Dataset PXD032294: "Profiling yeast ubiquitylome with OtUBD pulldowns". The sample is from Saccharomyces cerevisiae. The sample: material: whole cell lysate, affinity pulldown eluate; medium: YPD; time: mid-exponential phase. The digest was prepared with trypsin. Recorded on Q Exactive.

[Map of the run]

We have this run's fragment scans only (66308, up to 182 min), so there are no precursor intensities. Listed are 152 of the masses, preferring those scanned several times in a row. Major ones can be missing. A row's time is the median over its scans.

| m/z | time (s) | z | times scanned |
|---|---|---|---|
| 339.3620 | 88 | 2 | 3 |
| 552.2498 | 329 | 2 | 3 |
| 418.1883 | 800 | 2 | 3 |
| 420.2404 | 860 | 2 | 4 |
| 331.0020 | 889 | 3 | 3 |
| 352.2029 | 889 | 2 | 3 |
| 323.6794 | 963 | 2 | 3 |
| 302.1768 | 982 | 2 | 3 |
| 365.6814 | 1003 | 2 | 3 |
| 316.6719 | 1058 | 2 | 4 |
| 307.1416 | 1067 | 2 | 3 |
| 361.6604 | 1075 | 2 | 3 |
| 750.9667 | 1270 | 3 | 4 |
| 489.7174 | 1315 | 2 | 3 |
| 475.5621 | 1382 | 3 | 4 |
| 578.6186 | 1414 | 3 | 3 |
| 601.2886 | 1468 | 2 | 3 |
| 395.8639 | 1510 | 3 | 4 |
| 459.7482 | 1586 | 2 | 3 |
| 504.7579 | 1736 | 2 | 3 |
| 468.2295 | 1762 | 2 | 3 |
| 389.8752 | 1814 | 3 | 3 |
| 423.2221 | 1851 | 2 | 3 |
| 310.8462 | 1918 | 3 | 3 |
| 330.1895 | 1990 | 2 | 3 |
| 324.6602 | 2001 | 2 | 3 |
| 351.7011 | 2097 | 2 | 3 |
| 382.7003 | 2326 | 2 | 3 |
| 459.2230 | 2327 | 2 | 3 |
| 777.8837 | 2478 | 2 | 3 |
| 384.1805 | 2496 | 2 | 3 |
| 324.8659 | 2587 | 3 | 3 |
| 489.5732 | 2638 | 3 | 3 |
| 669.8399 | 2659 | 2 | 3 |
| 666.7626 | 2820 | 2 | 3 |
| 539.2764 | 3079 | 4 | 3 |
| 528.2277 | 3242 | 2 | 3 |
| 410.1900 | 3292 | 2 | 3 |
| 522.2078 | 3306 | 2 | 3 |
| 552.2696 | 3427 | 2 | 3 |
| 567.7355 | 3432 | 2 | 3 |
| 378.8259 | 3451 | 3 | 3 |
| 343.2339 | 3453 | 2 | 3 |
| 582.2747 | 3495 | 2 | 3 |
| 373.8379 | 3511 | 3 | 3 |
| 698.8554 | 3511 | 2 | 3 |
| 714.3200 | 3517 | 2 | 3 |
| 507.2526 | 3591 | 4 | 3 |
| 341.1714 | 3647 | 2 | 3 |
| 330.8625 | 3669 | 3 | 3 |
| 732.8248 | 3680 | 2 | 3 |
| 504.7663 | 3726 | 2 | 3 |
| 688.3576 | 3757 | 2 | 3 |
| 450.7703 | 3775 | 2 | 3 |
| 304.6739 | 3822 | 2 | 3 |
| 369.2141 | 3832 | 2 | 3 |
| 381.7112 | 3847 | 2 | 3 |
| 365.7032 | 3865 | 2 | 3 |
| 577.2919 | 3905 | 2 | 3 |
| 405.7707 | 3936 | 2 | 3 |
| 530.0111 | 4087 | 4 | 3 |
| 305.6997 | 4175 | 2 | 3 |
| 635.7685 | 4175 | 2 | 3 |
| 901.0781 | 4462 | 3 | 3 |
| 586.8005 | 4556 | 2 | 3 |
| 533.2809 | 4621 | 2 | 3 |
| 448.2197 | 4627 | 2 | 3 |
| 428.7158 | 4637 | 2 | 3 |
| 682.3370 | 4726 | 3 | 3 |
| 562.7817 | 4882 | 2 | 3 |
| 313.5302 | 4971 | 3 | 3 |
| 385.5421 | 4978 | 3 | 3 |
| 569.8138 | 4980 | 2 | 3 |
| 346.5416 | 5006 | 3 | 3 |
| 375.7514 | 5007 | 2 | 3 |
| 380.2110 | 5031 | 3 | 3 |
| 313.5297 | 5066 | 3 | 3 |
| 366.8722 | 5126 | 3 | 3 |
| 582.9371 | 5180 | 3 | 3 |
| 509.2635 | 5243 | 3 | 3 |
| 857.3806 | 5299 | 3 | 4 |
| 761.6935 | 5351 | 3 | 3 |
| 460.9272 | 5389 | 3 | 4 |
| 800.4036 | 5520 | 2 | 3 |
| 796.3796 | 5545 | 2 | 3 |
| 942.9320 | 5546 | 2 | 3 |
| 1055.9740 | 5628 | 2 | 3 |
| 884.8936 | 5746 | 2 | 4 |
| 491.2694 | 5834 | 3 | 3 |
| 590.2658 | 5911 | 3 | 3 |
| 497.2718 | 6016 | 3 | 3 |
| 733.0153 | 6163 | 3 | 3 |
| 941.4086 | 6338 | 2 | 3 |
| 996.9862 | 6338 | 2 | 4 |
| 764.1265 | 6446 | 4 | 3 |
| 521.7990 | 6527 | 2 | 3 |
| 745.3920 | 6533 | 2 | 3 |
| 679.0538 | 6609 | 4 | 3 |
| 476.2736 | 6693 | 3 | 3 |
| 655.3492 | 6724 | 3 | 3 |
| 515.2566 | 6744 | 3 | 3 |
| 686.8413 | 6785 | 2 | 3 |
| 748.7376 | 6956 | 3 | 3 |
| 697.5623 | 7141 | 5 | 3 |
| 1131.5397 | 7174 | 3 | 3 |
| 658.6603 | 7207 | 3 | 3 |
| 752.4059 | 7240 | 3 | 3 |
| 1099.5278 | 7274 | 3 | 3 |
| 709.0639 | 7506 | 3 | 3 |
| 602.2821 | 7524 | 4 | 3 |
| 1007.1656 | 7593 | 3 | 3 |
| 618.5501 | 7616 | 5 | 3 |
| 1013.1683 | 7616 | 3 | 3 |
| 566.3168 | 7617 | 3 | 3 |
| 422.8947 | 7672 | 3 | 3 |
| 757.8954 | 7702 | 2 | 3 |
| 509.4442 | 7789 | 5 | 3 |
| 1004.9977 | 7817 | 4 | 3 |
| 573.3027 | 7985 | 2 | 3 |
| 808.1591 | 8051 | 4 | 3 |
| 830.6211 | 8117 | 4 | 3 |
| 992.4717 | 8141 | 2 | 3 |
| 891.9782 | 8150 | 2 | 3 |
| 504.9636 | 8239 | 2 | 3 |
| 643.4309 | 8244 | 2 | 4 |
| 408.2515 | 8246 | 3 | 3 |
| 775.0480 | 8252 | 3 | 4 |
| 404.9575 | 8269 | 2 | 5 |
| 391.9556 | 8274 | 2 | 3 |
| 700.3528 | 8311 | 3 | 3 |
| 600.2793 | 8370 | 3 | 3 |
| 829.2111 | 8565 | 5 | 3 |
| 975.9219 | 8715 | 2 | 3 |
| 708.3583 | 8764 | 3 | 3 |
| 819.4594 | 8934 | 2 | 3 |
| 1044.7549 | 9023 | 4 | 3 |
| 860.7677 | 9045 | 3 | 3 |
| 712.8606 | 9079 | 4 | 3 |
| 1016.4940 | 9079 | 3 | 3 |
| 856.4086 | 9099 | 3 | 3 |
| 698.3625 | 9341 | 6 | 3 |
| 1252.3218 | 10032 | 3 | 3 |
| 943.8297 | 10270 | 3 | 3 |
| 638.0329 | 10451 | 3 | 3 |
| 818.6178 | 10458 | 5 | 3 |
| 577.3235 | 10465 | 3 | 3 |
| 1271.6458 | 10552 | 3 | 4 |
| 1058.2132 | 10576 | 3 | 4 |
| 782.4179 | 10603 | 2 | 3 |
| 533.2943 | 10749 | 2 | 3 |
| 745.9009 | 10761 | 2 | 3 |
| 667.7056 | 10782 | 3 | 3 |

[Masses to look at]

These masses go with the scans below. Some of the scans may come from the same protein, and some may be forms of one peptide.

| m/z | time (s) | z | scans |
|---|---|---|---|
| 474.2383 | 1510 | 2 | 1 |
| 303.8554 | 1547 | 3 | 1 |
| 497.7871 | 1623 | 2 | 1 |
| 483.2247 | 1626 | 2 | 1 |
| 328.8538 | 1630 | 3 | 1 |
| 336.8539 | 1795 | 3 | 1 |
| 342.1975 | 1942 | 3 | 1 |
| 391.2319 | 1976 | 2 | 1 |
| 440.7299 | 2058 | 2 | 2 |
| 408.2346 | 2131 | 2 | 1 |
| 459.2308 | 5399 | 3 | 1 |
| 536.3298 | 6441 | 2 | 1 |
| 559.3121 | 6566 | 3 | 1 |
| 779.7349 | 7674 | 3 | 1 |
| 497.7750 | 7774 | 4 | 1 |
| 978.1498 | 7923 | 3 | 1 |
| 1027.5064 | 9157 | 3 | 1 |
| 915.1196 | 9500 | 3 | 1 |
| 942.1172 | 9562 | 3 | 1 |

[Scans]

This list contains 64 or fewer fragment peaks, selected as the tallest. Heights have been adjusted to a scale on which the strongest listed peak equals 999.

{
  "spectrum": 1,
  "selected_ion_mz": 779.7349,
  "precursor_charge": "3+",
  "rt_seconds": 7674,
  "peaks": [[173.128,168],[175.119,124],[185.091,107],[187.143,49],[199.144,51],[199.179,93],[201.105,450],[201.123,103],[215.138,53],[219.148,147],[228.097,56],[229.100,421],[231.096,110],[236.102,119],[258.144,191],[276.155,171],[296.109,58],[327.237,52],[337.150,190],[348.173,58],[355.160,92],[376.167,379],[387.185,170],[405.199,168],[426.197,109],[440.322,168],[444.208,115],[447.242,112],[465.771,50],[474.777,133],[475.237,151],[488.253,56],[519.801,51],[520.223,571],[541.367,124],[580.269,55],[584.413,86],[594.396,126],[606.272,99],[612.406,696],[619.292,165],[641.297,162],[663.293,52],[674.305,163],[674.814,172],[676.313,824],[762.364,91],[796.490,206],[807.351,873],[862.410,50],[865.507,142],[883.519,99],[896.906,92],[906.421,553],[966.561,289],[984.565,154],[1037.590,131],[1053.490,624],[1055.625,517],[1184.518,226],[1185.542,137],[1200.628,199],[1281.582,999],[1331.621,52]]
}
Peptide matches:
1) KVVITAPSSTAPMFVM(ox)GVNEDK, probability 50%
2) KVVITAPSSTAPM(ox)FVMGVNEDK, probability 35%
3) something else, probability 15%
The fragments leave the site open.
Peak assignments for the leading candidate: y10 1185.54 | b3 327.24 | b4 440.32 | b5 541.37 | b6 612.41 | b8 796.49 | b9 883.52 | b10 984.57 | b11 1055.63 | b6-H2O 594.40 | b9-H2O 865.51 | b10-H2O 966.56 | b11-H2O 1037.59 | b11-NH3++ 519.80 | a6 584.41 | internal-PMF 376.17 | internal-PSSTA 444.21 | internal-PMFV 475.24

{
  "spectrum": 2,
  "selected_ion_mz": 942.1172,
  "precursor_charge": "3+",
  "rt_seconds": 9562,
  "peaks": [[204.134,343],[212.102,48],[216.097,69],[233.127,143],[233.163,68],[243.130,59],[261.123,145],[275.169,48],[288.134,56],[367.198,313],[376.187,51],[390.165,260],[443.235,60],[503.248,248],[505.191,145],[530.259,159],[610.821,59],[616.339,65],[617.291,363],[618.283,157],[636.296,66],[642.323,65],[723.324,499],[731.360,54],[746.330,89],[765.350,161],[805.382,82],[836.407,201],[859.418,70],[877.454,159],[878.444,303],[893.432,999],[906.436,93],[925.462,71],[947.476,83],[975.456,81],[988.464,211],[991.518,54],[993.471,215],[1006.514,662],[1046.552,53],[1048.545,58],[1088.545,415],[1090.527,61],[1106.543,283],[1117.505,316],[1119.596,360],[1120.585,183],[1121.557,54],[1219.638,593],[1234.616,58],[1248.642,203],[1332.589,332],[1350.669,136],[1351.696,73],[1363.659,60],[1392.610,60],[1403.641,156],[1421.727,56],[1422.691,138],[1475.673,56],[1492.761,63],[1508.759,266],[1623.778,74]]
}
Peptide matches:
1) VYLEHYTSILMAASQEELESYYGK, probability 99%
Peak assignments: y2 204.13 | y3 367.20 | y4 530.26 | y5 617.29 | y6 746.33 | y7 859.42 | y8 988.46 | y9 1117.51 | y11 1332.59 | y12 1403.64 | b5 642.32 | b6 805.38 | b7 906.44 | b8 993.47 | b9 1106.54 | b10 1219.64 | b11 1350.67 | b12 1421.73 | b13 1492.76 | b8-H2O 975.46 | b9-H2O 1088.55 | a7 878.44

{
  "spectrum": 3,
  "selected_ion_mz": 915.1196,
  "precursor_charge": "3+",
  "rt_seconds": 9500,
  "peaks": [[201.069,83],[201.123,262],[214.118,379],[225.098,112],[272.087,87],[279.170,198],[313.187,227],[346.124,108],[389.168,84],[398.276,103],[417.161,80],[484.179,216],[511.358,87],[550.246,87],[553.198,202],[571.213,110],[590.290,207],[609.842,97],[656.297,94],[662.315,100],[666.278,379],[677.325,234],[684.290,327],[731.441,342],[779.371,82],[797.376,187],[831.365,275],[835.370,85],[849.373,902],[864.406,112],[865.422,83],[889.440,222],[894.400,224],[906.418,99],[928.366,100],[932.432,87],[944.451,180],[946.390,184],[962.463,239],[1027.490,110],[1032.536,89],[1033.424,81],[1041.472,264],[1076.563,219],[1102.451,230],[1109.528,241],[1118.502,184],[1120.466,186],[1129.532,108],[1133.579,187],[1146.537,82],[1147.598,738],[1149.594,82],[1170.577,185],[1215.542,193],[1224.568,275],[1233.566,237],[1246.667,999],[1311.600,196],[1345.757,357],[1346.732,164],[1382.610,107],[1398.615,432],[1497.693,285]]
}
Peptide matches:
1) LKGVLGYTEDAVVSSDFLGDSHSSIF, probability 99%
Peak assignments: y2 279.17 | y5 590.29 | y6 677.33 | y8 849.37 | y9 962.46 | y10 1109.53 | y11 1224.57 | y12 1311.60 | y12++ 656.30 | y13 1398.62 | y14 1497.69 | b4 398.28 | b5 511.36 | b7 731.44 | b10 1076.56 | b11 1147.60 | b12 1246.67 | y8-H2O 831.37 | y9-H2O 944.45 | internal-SI 201.12 | internal-SH 225.10 | internal-TED 346.12 | internal-VSSD 389.17 | internal-TEDA 417.16

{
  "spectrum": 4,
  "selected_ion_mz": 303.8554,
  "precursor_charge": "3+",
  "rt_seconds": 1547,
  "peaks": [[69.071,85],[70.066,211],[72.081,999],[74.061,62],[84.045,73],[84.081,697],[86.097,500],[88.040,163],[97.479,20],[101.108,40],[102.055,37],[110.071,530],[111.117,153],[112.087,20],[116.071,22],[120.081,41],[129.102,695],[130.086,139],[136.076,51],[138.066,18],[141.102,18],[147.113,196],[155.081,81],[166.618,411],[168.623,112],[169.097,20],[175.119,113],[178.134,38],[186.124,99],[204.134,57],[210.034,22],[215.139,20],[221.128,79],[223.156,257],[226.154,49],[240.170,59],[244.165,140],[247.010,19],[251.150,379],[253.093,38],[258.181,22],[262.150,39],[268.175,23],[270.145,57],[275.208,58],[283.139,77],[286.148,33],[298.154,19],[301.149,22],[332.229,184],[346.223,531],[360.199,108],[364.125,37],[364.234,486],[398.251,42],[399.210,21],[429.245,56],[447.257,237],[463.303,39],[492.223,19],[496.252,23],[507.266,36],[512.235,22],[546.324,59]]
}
Peptide matches:
1) HIIVDGKK, probability 99%
Peak assignments: y1 147.11 | y1++ 74.06 | y2 275.21 | y3 332.23 | y3++ 166.62 | y4 447.26 | y5 546.32 | b2 251.15 | b3 364.23 | b4 463.30 | y1-H2O 129.10 | y1-NH3 130.09 | y2-NH3 258.18 | y4-H2O 429.25 | b3-H2O 346.22 | a2 223.16 | internal-GK 186.12 | internal-DGK 301.15 | imm. V 72.08 | imm. K-NH3 84.08 | imm. L/I 86.10 | imm. D 88.04 | imm. K 101.11 | imm. H 110.07

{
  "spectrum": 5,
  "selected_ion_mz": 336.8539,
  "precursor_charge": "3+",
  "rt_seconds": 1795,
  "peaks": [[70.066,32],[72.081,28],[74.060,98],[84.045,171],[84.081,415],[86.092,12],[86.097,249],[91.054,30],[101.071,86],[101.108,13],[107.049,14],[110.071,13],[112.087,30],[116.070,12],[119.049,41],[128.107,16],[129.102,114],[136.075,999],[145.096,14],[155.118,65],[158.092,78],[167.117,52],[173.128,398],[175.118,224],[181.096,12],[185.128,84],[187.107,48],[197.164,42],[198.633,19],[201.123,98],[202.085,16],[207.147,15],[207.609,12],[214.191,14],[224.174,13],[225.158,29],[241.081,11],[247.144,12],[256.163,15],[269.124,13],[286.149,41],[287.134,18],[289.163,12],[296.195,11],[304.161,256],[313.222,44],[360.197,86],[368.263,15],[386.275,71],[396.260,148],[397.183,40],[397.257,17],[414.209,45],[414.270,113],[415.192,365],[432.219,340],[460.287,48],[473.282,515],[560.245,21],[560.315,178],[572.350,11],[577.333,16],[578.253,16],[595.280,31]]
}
Peptide matches:
1) KIATYQER, probability 99%
Peak assignments: y1 175.12 | y2 304.16 | y3 432.22 | y4 595.28 | b3 313.22 | b4 414.27 | b5 577.33 | y1-NH3 158.09 | y2-H2O 286.15 | y2-NH3 287.13 | y3-H2O 414.21 | y3-NH3 415.19 | y3-H2O++ 207.61 | y4-NH3 578.25 | b2-H2O 224.17 | b2-NH3 225.16 | b3-NH3 296.20 | b4-H2O 396.26 | b4-H2O++ 198.63 | a1 101.11 | a2 214.19 | a4 386.28 | internal-IA 185.13 | imm. T 74.06 | imm. E-H2O 84.05 | imm. K-NH3 84.08 | imm. L/I 86.10 | imm. Q 101.07 | imm. R-NH3 112.09 | imm. Y 136.08

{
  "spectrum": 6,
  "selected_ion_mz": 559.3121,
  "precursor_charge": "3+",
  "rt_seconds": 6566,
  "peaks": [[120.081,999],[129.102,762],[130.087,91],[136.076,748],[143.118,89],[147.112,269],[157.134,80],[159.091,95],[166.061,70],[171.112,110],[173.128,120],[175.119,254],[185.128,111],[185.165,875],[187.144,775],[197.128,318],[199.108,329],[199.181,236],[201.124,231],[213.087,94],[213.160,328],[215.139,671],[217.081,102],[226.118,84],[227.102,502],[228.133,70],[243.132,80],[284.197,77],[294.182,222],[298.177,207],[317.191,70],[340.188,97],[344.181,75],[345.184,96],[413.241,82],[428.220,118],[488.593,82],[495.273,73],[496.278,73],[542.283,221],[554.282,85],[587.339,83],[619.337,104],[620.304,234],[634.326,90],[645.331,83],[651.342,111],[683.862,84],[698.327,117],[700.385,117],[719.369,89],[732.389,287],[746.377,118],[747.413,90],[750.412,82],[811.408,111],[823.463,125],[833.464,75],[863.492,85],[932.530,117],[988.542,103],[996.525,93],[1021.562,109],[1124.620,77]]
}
Peptide matches:
1) VLPELQGKLTGM(ox)AFR, probability 99%
Peak assignments: y1 175.12 | y6 698.33 | y7 811.41 | y9 996.53 | y11++ 619.34 | y12++ 683.86 | y13++ 732.39 | y13+++ 488.59 | b2 213.16 | y6-CH4SO 634.33 | y7-CH4SO 747.41 | y9-CH4SO 932.53 | y10-NH3++ 554.28 | y11-CH4SO++ 587.34 | y13-CH4SO++ 700.39 | a2 185.17 | internal-LPE 340.19 | imm. F 120.08

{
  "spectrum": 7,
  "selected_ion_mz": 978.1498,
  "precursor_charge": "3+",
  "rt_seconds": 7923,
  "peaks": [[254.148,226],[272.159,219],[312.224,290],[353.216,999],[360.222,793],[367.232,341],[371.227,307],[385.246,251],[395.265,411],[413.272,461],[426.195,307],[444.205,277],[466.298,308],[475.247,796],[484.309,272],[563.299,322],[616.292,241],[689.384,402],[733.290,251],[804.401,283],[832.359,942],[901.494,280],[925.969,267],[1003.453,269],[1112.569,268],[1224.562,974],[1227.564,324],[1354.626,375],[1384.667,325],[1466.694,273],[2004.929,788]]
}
Peptide matches:
1) VVITAPSSTAPM(ox)FVM(ox)GVNEDKYTSDLK, probability 60%
2) something else, probability 40%
Peak assignments: y5 563.30 | y17++ 1003.45 | b3 312.22 | b4 413.27 | b5 484.31 | b4-H2O 395.27 | b5-H2O 466.30 | b23-NH3++ 1227.56 | internal-PSSTA 444.21

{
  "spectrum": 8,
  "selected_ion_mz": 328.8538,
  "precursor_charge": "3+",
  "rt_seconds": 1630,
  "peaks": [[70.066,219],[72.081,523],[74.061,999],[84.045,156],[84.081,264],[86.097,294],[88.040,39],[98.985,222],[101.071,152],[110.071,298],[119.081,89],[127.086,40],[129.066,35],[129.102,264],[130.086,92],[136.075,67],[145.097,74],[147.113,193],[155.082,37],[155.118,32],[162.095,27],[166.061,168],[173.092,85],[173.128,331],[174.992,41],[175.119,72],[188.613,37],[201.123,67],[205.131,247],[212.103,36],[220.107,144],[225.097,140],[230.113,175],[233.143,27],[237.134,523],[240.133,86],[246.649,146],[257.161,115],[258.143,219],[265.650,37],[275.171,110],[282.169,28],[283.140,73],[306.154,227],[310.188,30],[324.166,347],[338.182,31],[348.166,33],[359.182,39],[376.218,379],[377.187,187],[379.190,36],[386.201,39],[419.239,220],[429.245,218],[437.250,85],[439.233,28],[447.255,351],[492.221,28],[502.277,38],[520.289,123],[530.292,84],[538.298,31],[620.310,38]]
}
Peptide matches:
1) VHSLTATQK, probability 99%
Peak assignments: y1 147.11 | y1++ 74.06 | y2 275.17 | y3 376.22 | y3++ 188.61 | y4 447.26 | b2 237.13 | b3 324.17 | b4 437.25 | b5 538.30 | y1-H2O 129.10 | y1-NH3 130.09 | y2-H2O 257.16 | y2-NH3 258.14 | y4-H2O 429.25 | y5-H2O 530.29 | y5-H2O++ 265.65 | b3-H2O 306.15 | b4-H2O 419.24 | b5-H2O 520.29 | internal-TA-CO 145.10 | internal-TA-H2O 155.08 | internal-TA 173.09 | internal-SL-CO 173.13 | internal-SL 201.12 | internal-TQ-H2O 212.10 | internal-HS 225.10 | internal-TQ 230.11 | internal-HSL 338.18 | imm. V 72.08 | imm. Q-NH3 84.05 | imm. K-NH3 84.08 | imm. L/I 86.10 | imm. Q 101.07 | imm. H 110.07

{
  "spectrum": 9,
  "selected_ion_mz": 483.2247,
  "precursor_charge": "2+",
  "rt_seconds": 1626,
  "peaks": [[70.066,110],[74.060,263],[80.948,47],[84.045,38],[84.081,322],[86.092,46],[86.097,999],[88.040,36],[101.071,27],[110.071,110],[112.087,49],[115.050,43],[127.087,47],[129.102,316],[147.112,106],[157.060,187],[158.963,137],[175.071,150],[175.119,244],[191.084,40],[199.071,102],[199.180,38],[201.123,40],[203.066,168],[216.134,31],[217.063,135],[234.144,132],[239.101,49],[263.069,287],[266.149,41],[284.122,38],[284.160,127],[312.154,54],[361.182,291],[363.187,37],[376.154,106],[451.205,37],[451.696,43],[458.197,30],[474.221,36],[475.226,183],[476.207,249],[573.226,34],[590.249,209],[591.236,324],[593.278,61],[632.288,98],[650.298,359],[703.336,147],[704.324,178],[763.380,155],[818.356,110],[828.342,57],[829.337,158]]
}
Peptide matches:
1) SDLGTEESK, probability 99%
Peak assignments: y1 147.11 | y2 234.14 | y3 363.19 | y5 593.28 | y6 650.30 | y7 763.38 | b2 203.07 | b5 474.22 | y1-H2O 129.10 | y2-H2O 216.13 | y6-H2O 632.29 | a2 175.07 | imm. T 74.06 | imm. E-H2O 84.05 | imm. K-NH3 84.08 | imm. L/I 86.10 | imm. D 88.04
Apparently also in the isolation window: M(ox)DLDNGER [z=2] - y1 175.12 | b2 263.07 | y3 361.18 | b3 376.15 | y4 475.23 | y5 590.25 | y6 703.34 | y7 818.36

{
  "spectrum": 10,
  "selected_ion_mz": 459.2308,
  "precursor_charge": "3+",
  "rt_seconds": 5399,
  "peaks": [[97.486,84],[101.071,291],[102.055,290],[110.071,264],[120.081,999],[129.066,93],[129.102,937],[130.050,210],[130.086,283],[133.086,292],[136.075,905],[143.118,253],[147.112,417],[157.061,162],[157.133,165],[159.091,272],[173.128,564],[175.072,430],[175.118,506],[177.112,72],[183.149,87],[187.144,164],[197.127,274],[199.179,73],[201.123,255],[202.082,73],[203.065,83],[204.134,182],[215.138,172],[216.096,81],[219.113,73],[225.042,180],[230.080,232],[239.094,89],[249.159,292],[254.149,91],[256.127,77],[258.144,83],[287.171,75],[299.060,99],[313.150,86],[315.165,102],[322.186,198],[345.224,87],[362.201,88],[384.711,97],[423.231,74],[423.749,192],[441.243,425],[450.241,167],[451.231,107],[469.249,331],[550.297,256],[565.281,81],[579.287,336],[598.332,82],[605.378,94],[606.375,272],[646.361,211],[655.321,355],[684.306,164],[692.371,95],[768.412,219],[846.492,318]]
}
Peptide matches:
1) DSQYLLWHQGK isolated at M+1, probability 99%
Peak assignments: y1 147.11 | y2 204.13 | y4 469.25 | y5 655.32 | y6 768.41 | y6++ 384.71 | b2 203.07 | y1-H2O 129.10 | y1-NH3 130.09 | y3-NH3 315.17 | a2 175.07 | imm. Q 101.07 | imm. H 110.07 | imm. Y 136.08 | imm. W 159.09

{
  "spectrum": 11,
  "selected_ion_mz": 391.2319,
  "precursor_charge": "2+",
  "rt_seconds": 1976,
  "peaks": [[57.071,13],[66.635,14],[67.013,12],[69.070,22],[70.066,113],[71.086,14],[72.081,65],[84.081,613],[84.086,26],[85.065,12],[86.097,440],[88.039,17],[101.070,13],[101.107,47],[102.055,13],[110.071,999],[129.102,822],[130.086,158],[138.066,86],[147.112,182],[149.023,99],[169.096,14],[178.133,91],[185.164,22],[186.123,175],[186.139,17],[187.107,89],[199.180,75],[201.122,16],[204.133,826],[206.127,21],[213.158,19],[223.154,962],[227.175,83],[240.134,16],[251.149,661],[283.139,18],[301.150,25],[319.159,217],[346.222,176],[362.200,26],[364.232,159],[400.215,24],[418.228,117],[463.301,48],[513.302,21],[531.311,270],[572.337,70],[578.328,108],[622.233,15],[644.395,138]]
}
Relative to scan 4, this peptide measures about 128.10 Da lighter. Shared peaks include scan 4's b2, b3, b4 and y1. Shifted by that mass: scan 4's y3 to 204.13 (y2 here), y4 to 319.16 (y3 here), y5 to 418.23 (y4 here).
Peptide matches:
1) HIIVDGK, probability 99%
Peak assignments: y1 147.11 | y2 204.13 | y3 319.16 | y4 418.23 | y5 531.31 | y6 644.40 | b2 251.15 | b3 364.23 | b4 463.30 | b5 578.33 | y1-H2O 129.10 | y1-NH3 130.09 | y2-H2O 186.12 | y2-NH3 187.11 | y3-H2O 301.15 | y4-H2O 400.22 | y5-H2O 513.30 | b3-H2O 346.22 | a2 223.15 | internal-IV-CO 185.16 | internal-II-CO 199.18 | internal-IV 213.16 | internal-II 227.18 | imm. V 72.08 | imm. K-NH3 84.08 | imm. L/I 86.10 | imm. D 88.04 | imm. K 101.11 | imm. H 110.07

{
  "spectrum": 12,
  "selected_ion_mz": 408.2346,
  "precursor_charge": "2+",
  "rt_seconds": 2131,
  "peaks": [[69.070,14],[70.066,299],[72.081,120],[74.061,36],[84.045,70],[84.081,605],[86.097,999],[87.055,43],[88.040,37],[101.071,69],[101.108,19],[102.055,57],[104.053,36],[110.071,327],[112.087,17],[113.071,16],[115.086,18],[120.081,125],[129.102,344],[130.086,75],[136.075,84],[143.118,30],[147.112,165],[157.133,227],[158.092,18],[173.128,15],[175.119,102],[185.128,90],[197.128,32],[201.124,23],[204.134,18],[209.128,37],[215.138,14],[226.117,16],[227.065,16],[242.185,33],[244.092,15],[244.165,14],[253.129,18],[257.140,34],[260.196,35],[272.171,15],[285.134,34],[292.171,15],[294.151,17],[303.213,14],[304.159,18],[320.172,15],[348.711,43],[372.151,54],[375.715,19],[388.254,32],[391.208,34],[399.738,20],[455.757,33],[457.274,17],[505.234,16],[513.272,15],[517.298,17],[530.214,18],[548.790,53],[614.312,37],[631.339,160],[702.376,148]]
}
Peptide matches:
1) LANEQLK, probability 99%
Peak assignments: y1 147.11 | y2 260.20 | y3 388.25 | y4 517.30 | y5 631.34 | y6 702.38 | b2 185.13 | y1-H2O 129.10 | y1-NH3 130.09 | y2-H2O 242.19 | y5-NH3 614.31 | a2 157.13 | internal-NEQ 372.15 | imm. E-H2O 84.05 | imm. K-NH3 84.08 | imm. L/I 86.10 | imm. N 87.06 | imm. Q 101.07 | imm. K 101.11 | imm. E 102.06

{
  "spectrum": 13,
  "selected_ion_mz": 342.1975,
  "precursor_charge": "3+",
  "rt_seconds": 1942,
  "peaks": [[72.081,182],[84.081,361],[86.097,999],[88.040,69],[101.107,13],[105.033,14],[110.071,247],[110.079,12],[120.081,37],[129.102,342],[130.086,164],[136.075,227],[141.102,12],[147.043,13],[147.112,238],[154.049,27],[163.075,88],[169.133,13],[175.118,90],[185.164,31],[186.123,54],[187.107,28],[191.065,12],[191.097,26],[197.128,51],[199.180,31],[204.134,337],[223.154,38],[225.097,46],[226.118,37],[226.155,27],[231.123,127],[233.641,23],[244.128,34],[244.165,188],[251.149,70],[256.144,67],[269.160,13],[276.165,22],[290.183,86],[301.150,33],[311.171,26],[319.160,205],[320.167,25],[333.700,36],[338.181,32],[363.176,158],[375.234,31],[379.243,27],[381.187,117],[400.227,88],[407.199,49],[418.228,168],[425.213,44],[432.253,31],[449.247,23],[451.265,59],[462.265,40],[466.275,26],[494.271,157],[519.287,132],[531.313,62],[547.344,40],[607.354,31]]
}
Relative to scan 11, the neutral mass is about 243.12 Da heavier. The peaks in common include scan 11's y1, y2, y3, y4 and y5. Shifted by that mass: that scan's b2 to 494.27 (b4 here), b3 to 607.35 (b5 here).
Peptide matches:
1) DKHIIVDGK, probability 99%
Peak assignments: y1 147.11 | y2 204.13 | y3 319.16 | y4 418.23 | y5 531.31 | b2 244.13 | b3 381.19 | b3++ 191.10 | b4 494.27 | b5 607.35 | y1-H2O 129.10 | y1-NH3 130.09 | y2-H2O 186.12 | y2-NH3 187.11 | y3-H2O 301.15 | b2-H2O 226.12 | b3-H2O 363.18 | a1 88.04 | a4 466.28 | internal-HI-CO 223.15 | internal-HI 251.15 | internal-KHI 379.24 | imm. V 72.08 | imm. K-NH3 84.08 | imm. L/I 86.10 | imm. K 101.11 | imm. H 110.07

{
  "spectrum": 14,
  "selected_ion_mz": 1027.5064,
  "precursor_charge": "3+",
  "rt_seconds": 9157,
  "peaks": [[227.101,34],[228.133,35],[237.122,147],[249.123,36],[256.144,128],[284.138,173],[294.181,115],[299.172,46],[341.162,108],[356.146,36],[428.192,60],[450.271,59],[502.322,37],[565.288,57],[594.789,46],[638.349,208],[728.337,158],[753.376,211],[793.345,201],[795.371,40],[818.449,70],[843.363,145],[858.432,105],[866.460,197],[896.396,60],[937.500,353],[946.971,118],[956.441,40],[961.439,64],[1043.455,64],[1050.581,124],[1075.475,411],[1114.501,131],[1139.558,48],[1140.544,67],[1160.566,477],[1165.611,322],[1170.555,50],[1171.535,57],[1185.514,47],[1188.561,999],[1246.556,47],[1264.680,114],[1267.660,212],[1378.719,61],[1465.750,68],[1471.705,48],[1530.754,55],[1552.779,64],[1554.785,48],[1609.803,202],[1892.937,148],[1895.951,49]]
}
Peptide matches:
1) TYQERDPANLPWGSSNVDIAIDSTGVFK, probability 99%
Peak assignments: y2 294.18 | y4 450.27 | y6 638.35 | y7 753.38 | y8 866.46 | y9 937.50 | y10 1050.58 | y11 1165.61 | y12 1264.68 | y13 1378.72 | y14 1465.75 | y15 1552.78 | y16 1609.80 | y18 1892.94 | y18++ 946.97 | b6 793.35 | b8 961.44 | b9 1075.48 | b10 1188.56 | b10++ 594.79 | b12 1471.71 | b10-H2O 1170.56 | b10-NH3 1171.54 | a2 237.12 | a10 1160.57 | internal-NL 228.13 | internal-PW-CO 256.14 | internal-PW 284.14 | internal-ANL 299.17 | internal-PWG 341.16 | internal-PWGS 428.19

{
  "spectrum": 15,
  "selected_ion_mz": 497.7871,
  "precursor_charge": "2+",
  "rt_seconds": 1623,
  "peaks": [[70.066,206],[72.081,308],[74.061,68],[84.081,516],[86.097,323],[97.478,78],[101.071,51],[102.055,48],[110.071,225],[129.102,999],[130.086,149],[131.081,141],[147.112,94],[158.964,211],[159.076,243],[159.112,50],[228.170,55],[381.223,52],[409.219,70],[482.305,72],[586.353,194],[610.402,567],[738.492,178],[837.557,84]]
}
Peptide matches: not identified

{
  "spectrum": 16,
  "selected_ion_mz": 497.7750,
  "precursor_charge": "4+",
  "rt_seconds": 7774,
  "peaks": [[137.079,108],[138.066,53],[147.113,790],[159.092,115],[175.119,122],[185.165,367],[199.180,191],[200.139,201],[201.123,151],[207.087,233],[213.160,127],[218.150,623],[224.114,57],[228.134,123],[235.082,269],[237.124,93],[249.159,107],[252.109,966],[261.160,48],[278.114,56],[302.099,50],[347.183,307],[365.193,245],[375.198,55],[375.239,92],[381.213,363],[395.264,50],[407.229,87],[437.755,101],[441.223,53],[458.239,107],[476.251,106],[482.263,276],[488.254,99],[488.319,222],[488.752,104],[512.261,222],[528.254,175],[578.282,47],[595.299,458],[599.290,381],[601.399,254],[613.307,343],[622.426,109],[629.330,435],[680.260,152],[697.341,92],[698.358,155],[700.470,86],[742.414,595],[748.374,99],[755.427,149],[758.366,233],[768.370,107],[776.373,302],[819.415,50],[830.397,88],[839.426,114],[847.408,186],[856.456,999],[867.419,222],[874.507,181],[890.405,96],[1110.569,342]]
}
Peptide matches:
1) VLIYNFKPMALVASHER, probability 90%
Peak assignments: y1 175.12 | y3 441.22 | y4 528.25 | y5 599.29 | y6 698.36 | y10 1110.57 | b2 213.16 | a2 185.17

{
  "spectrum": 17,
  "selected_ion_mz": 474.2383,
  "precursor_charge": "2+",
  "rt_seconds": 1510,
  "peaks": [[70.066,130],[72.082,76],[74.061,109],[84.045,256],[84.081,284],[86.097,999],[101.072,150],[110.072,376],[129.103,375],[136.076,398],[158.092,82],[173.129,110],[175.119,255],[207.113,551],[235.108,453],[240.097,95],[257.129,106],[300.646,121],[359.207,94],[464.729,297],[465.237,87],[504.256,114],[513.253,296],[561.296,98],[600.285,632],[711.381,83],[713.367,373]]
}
Peptide matches:
1) AYLSHSNR, probability 99%
Peak assignments: y1 175.12 | y4 513.25 | y4++ 257.13 | y5 600.29 | y5++ 300.65 | y6 713.37 | b2 235.11 | y1-NH3 158.09 | a2 207.11 | p-H2O++ 465.24 | imm. L/I 86.10 | imm. H 110.07 | imm. Y 136.08

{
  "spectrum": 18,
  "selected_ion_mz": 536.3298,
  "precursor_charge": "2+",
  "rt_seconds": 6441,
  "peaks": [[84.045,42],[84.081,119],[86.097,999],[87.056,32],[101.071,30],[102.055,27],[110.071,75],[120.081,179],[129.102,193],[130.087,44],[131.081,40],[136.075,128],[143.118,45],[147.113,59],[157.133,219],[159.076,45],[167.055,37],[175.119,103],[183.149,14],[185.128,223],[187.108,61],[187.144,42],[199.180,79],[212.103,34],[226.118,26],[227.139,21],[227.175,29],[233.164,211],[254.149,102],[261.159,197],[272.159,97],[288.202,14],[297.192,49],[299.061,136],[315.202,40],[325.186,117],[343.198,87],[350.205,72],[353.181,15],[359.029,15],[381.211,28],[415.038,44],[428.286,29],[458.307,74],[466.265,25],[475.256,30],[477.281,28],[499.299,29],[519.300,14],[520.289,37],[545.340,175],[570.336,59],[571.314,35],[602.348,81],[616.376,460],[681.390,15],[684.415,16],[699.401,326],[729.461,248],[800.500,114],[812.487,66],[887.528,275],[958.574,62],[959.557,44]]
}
Peptide matches:
1) LASAIASGLLR, probability 99%
Peak assignments: y1 175.12 | y2 288.20 | y4 458.31 | y5 545.34 | y6 616.38 | y7 729.46 | y8 800.50 | y9 887.53 | y10 958.57 | b2 185.13 | b3 272.16 | b4 343.20 | b3-H2O 254.15 | b4-H2O 325.19 | a2 157.13 | a4 315.20 | internal-AS-CO 131.08 | internal-AS 159.08 | internal-LL-CO 199.18 | internal-LL 227.18 | imm. L/I 86.10

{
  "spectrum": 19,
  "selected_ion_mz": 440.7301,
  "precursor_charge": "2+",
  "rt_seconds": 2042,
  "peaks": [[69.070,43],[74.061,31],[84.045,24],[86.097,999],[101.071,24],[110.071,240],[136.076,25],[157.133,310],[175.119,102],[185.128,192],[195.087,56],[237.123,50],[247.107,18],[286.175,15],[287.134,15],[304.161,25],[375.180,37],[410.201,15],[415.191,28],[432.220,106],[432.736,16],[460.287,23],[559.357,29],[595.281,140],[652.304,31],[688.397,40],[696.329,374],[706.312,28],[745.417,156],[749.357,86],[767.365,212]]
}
Compared with scan 5, this peptide measures about 128.09 Da lighter. The peaks in common include scan 5's y1, y2, y3 and y4. Moved by the same mass: that scan's b3 to 185.13 (b2 here), b4 to 286.18 (b3 here).
Peptide matches:
1) IATYQER, probability 99%
Peak assignments: y1 175.12 | y2 304.16 | y3 432.22 | y4 595.28 | y5 696.33 | y6 767.37 | b2 185.13 | b3 286.18 | y2-NH3 287.13 | y3-NH3 415.19 | y6-H2O 749.36 | y6-H2O++ 375.18 | a2 157.13 | imm. T 74.06 | imm. E-H2O 84.05 | imm. L/I 86.10 | imm. Q 101.07 | imm. Y 136.08

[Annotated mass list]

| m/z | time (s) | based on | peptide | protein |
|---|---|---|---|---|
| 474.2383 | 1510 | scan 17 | AYLSHSNR | CSN12 |
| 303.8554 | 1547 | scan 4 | HIIVDGKK | TDH3 |
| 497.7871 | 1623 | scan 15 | no label | - |
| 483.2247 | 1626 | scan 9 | SDLGTEESK | RIC1 |
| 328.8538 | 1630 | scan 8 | VHSLTATQK | TDH3 |
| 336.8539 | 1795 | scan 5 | KIATYQER | TDH3 (or a close relative) |
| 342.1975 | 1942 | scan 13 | DKHIIVDGK | TDH3 |
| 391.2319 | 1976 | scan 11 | HIIVDGK | TDH3 |
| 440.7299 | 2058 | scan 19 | IATYQER | TDH3 (or a close relative) |
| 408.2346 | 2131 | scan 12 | LANEQLK | CSN12 |
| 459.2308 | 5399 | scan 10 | DSQYLLWHQGK isolated at M+1 | RIC1 |
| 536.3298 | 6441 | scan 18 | LASAIASGLLR | CSN12 |
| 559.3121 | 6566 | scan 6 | VLPELQGKLTGM(ox)AFR | TDH3 (or a close relative) |
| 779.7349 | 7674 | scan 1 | KVVITAPSSTAPMFVM(ox)GVNEDK (site uncertain) | a variant or close relative of TDH3 |
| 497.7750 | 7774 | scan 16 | VLIYNFKPMALVASHER | RIC1 |
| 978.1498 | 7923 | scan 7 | VVITAPSSTAPM(ox)FVM(ox)GVNEDKYTSDLK (uncertain) | a variant or close relative of TDH3, if the peptide is right |
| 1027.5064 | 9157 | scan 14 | TYQERDPANLPWGSSNVDIAIDSTGVFK | TDH3 |
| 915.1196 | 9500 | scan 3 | LKGVLGYTEDAVVSSDFLGDSHSSIF | TDH3 |
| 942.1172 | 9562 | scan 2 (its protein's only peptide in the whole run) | VYLEHYTSILMAASQEELESYYGK | DPH5 (rests on one peptide) |

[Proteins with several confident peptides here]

- Scans 1, 3, 4, 5, 6, 8, 11, 13, 14 and 19: 10 peptides of Glyceraldehyde-3-phosphate dehydrogenase 3 (TDH3, P00359) or of its close relatives. Scan 7 may belong here too.
- Scans 9, 10 and 16: 3 peptides of Guanine nucleotide exchange factor subunit RIC1 (RIC1, P40395). These scans cover residues 88-104, 136-146 and 970-978 of its 1056 residues.
- Scans 12, 17 and 18: 3 peptides of Cop9 signalosome complex subunit 12 (CSN12, P47130). These scans cover residues 85-91 and 391-409 of its 423 residues.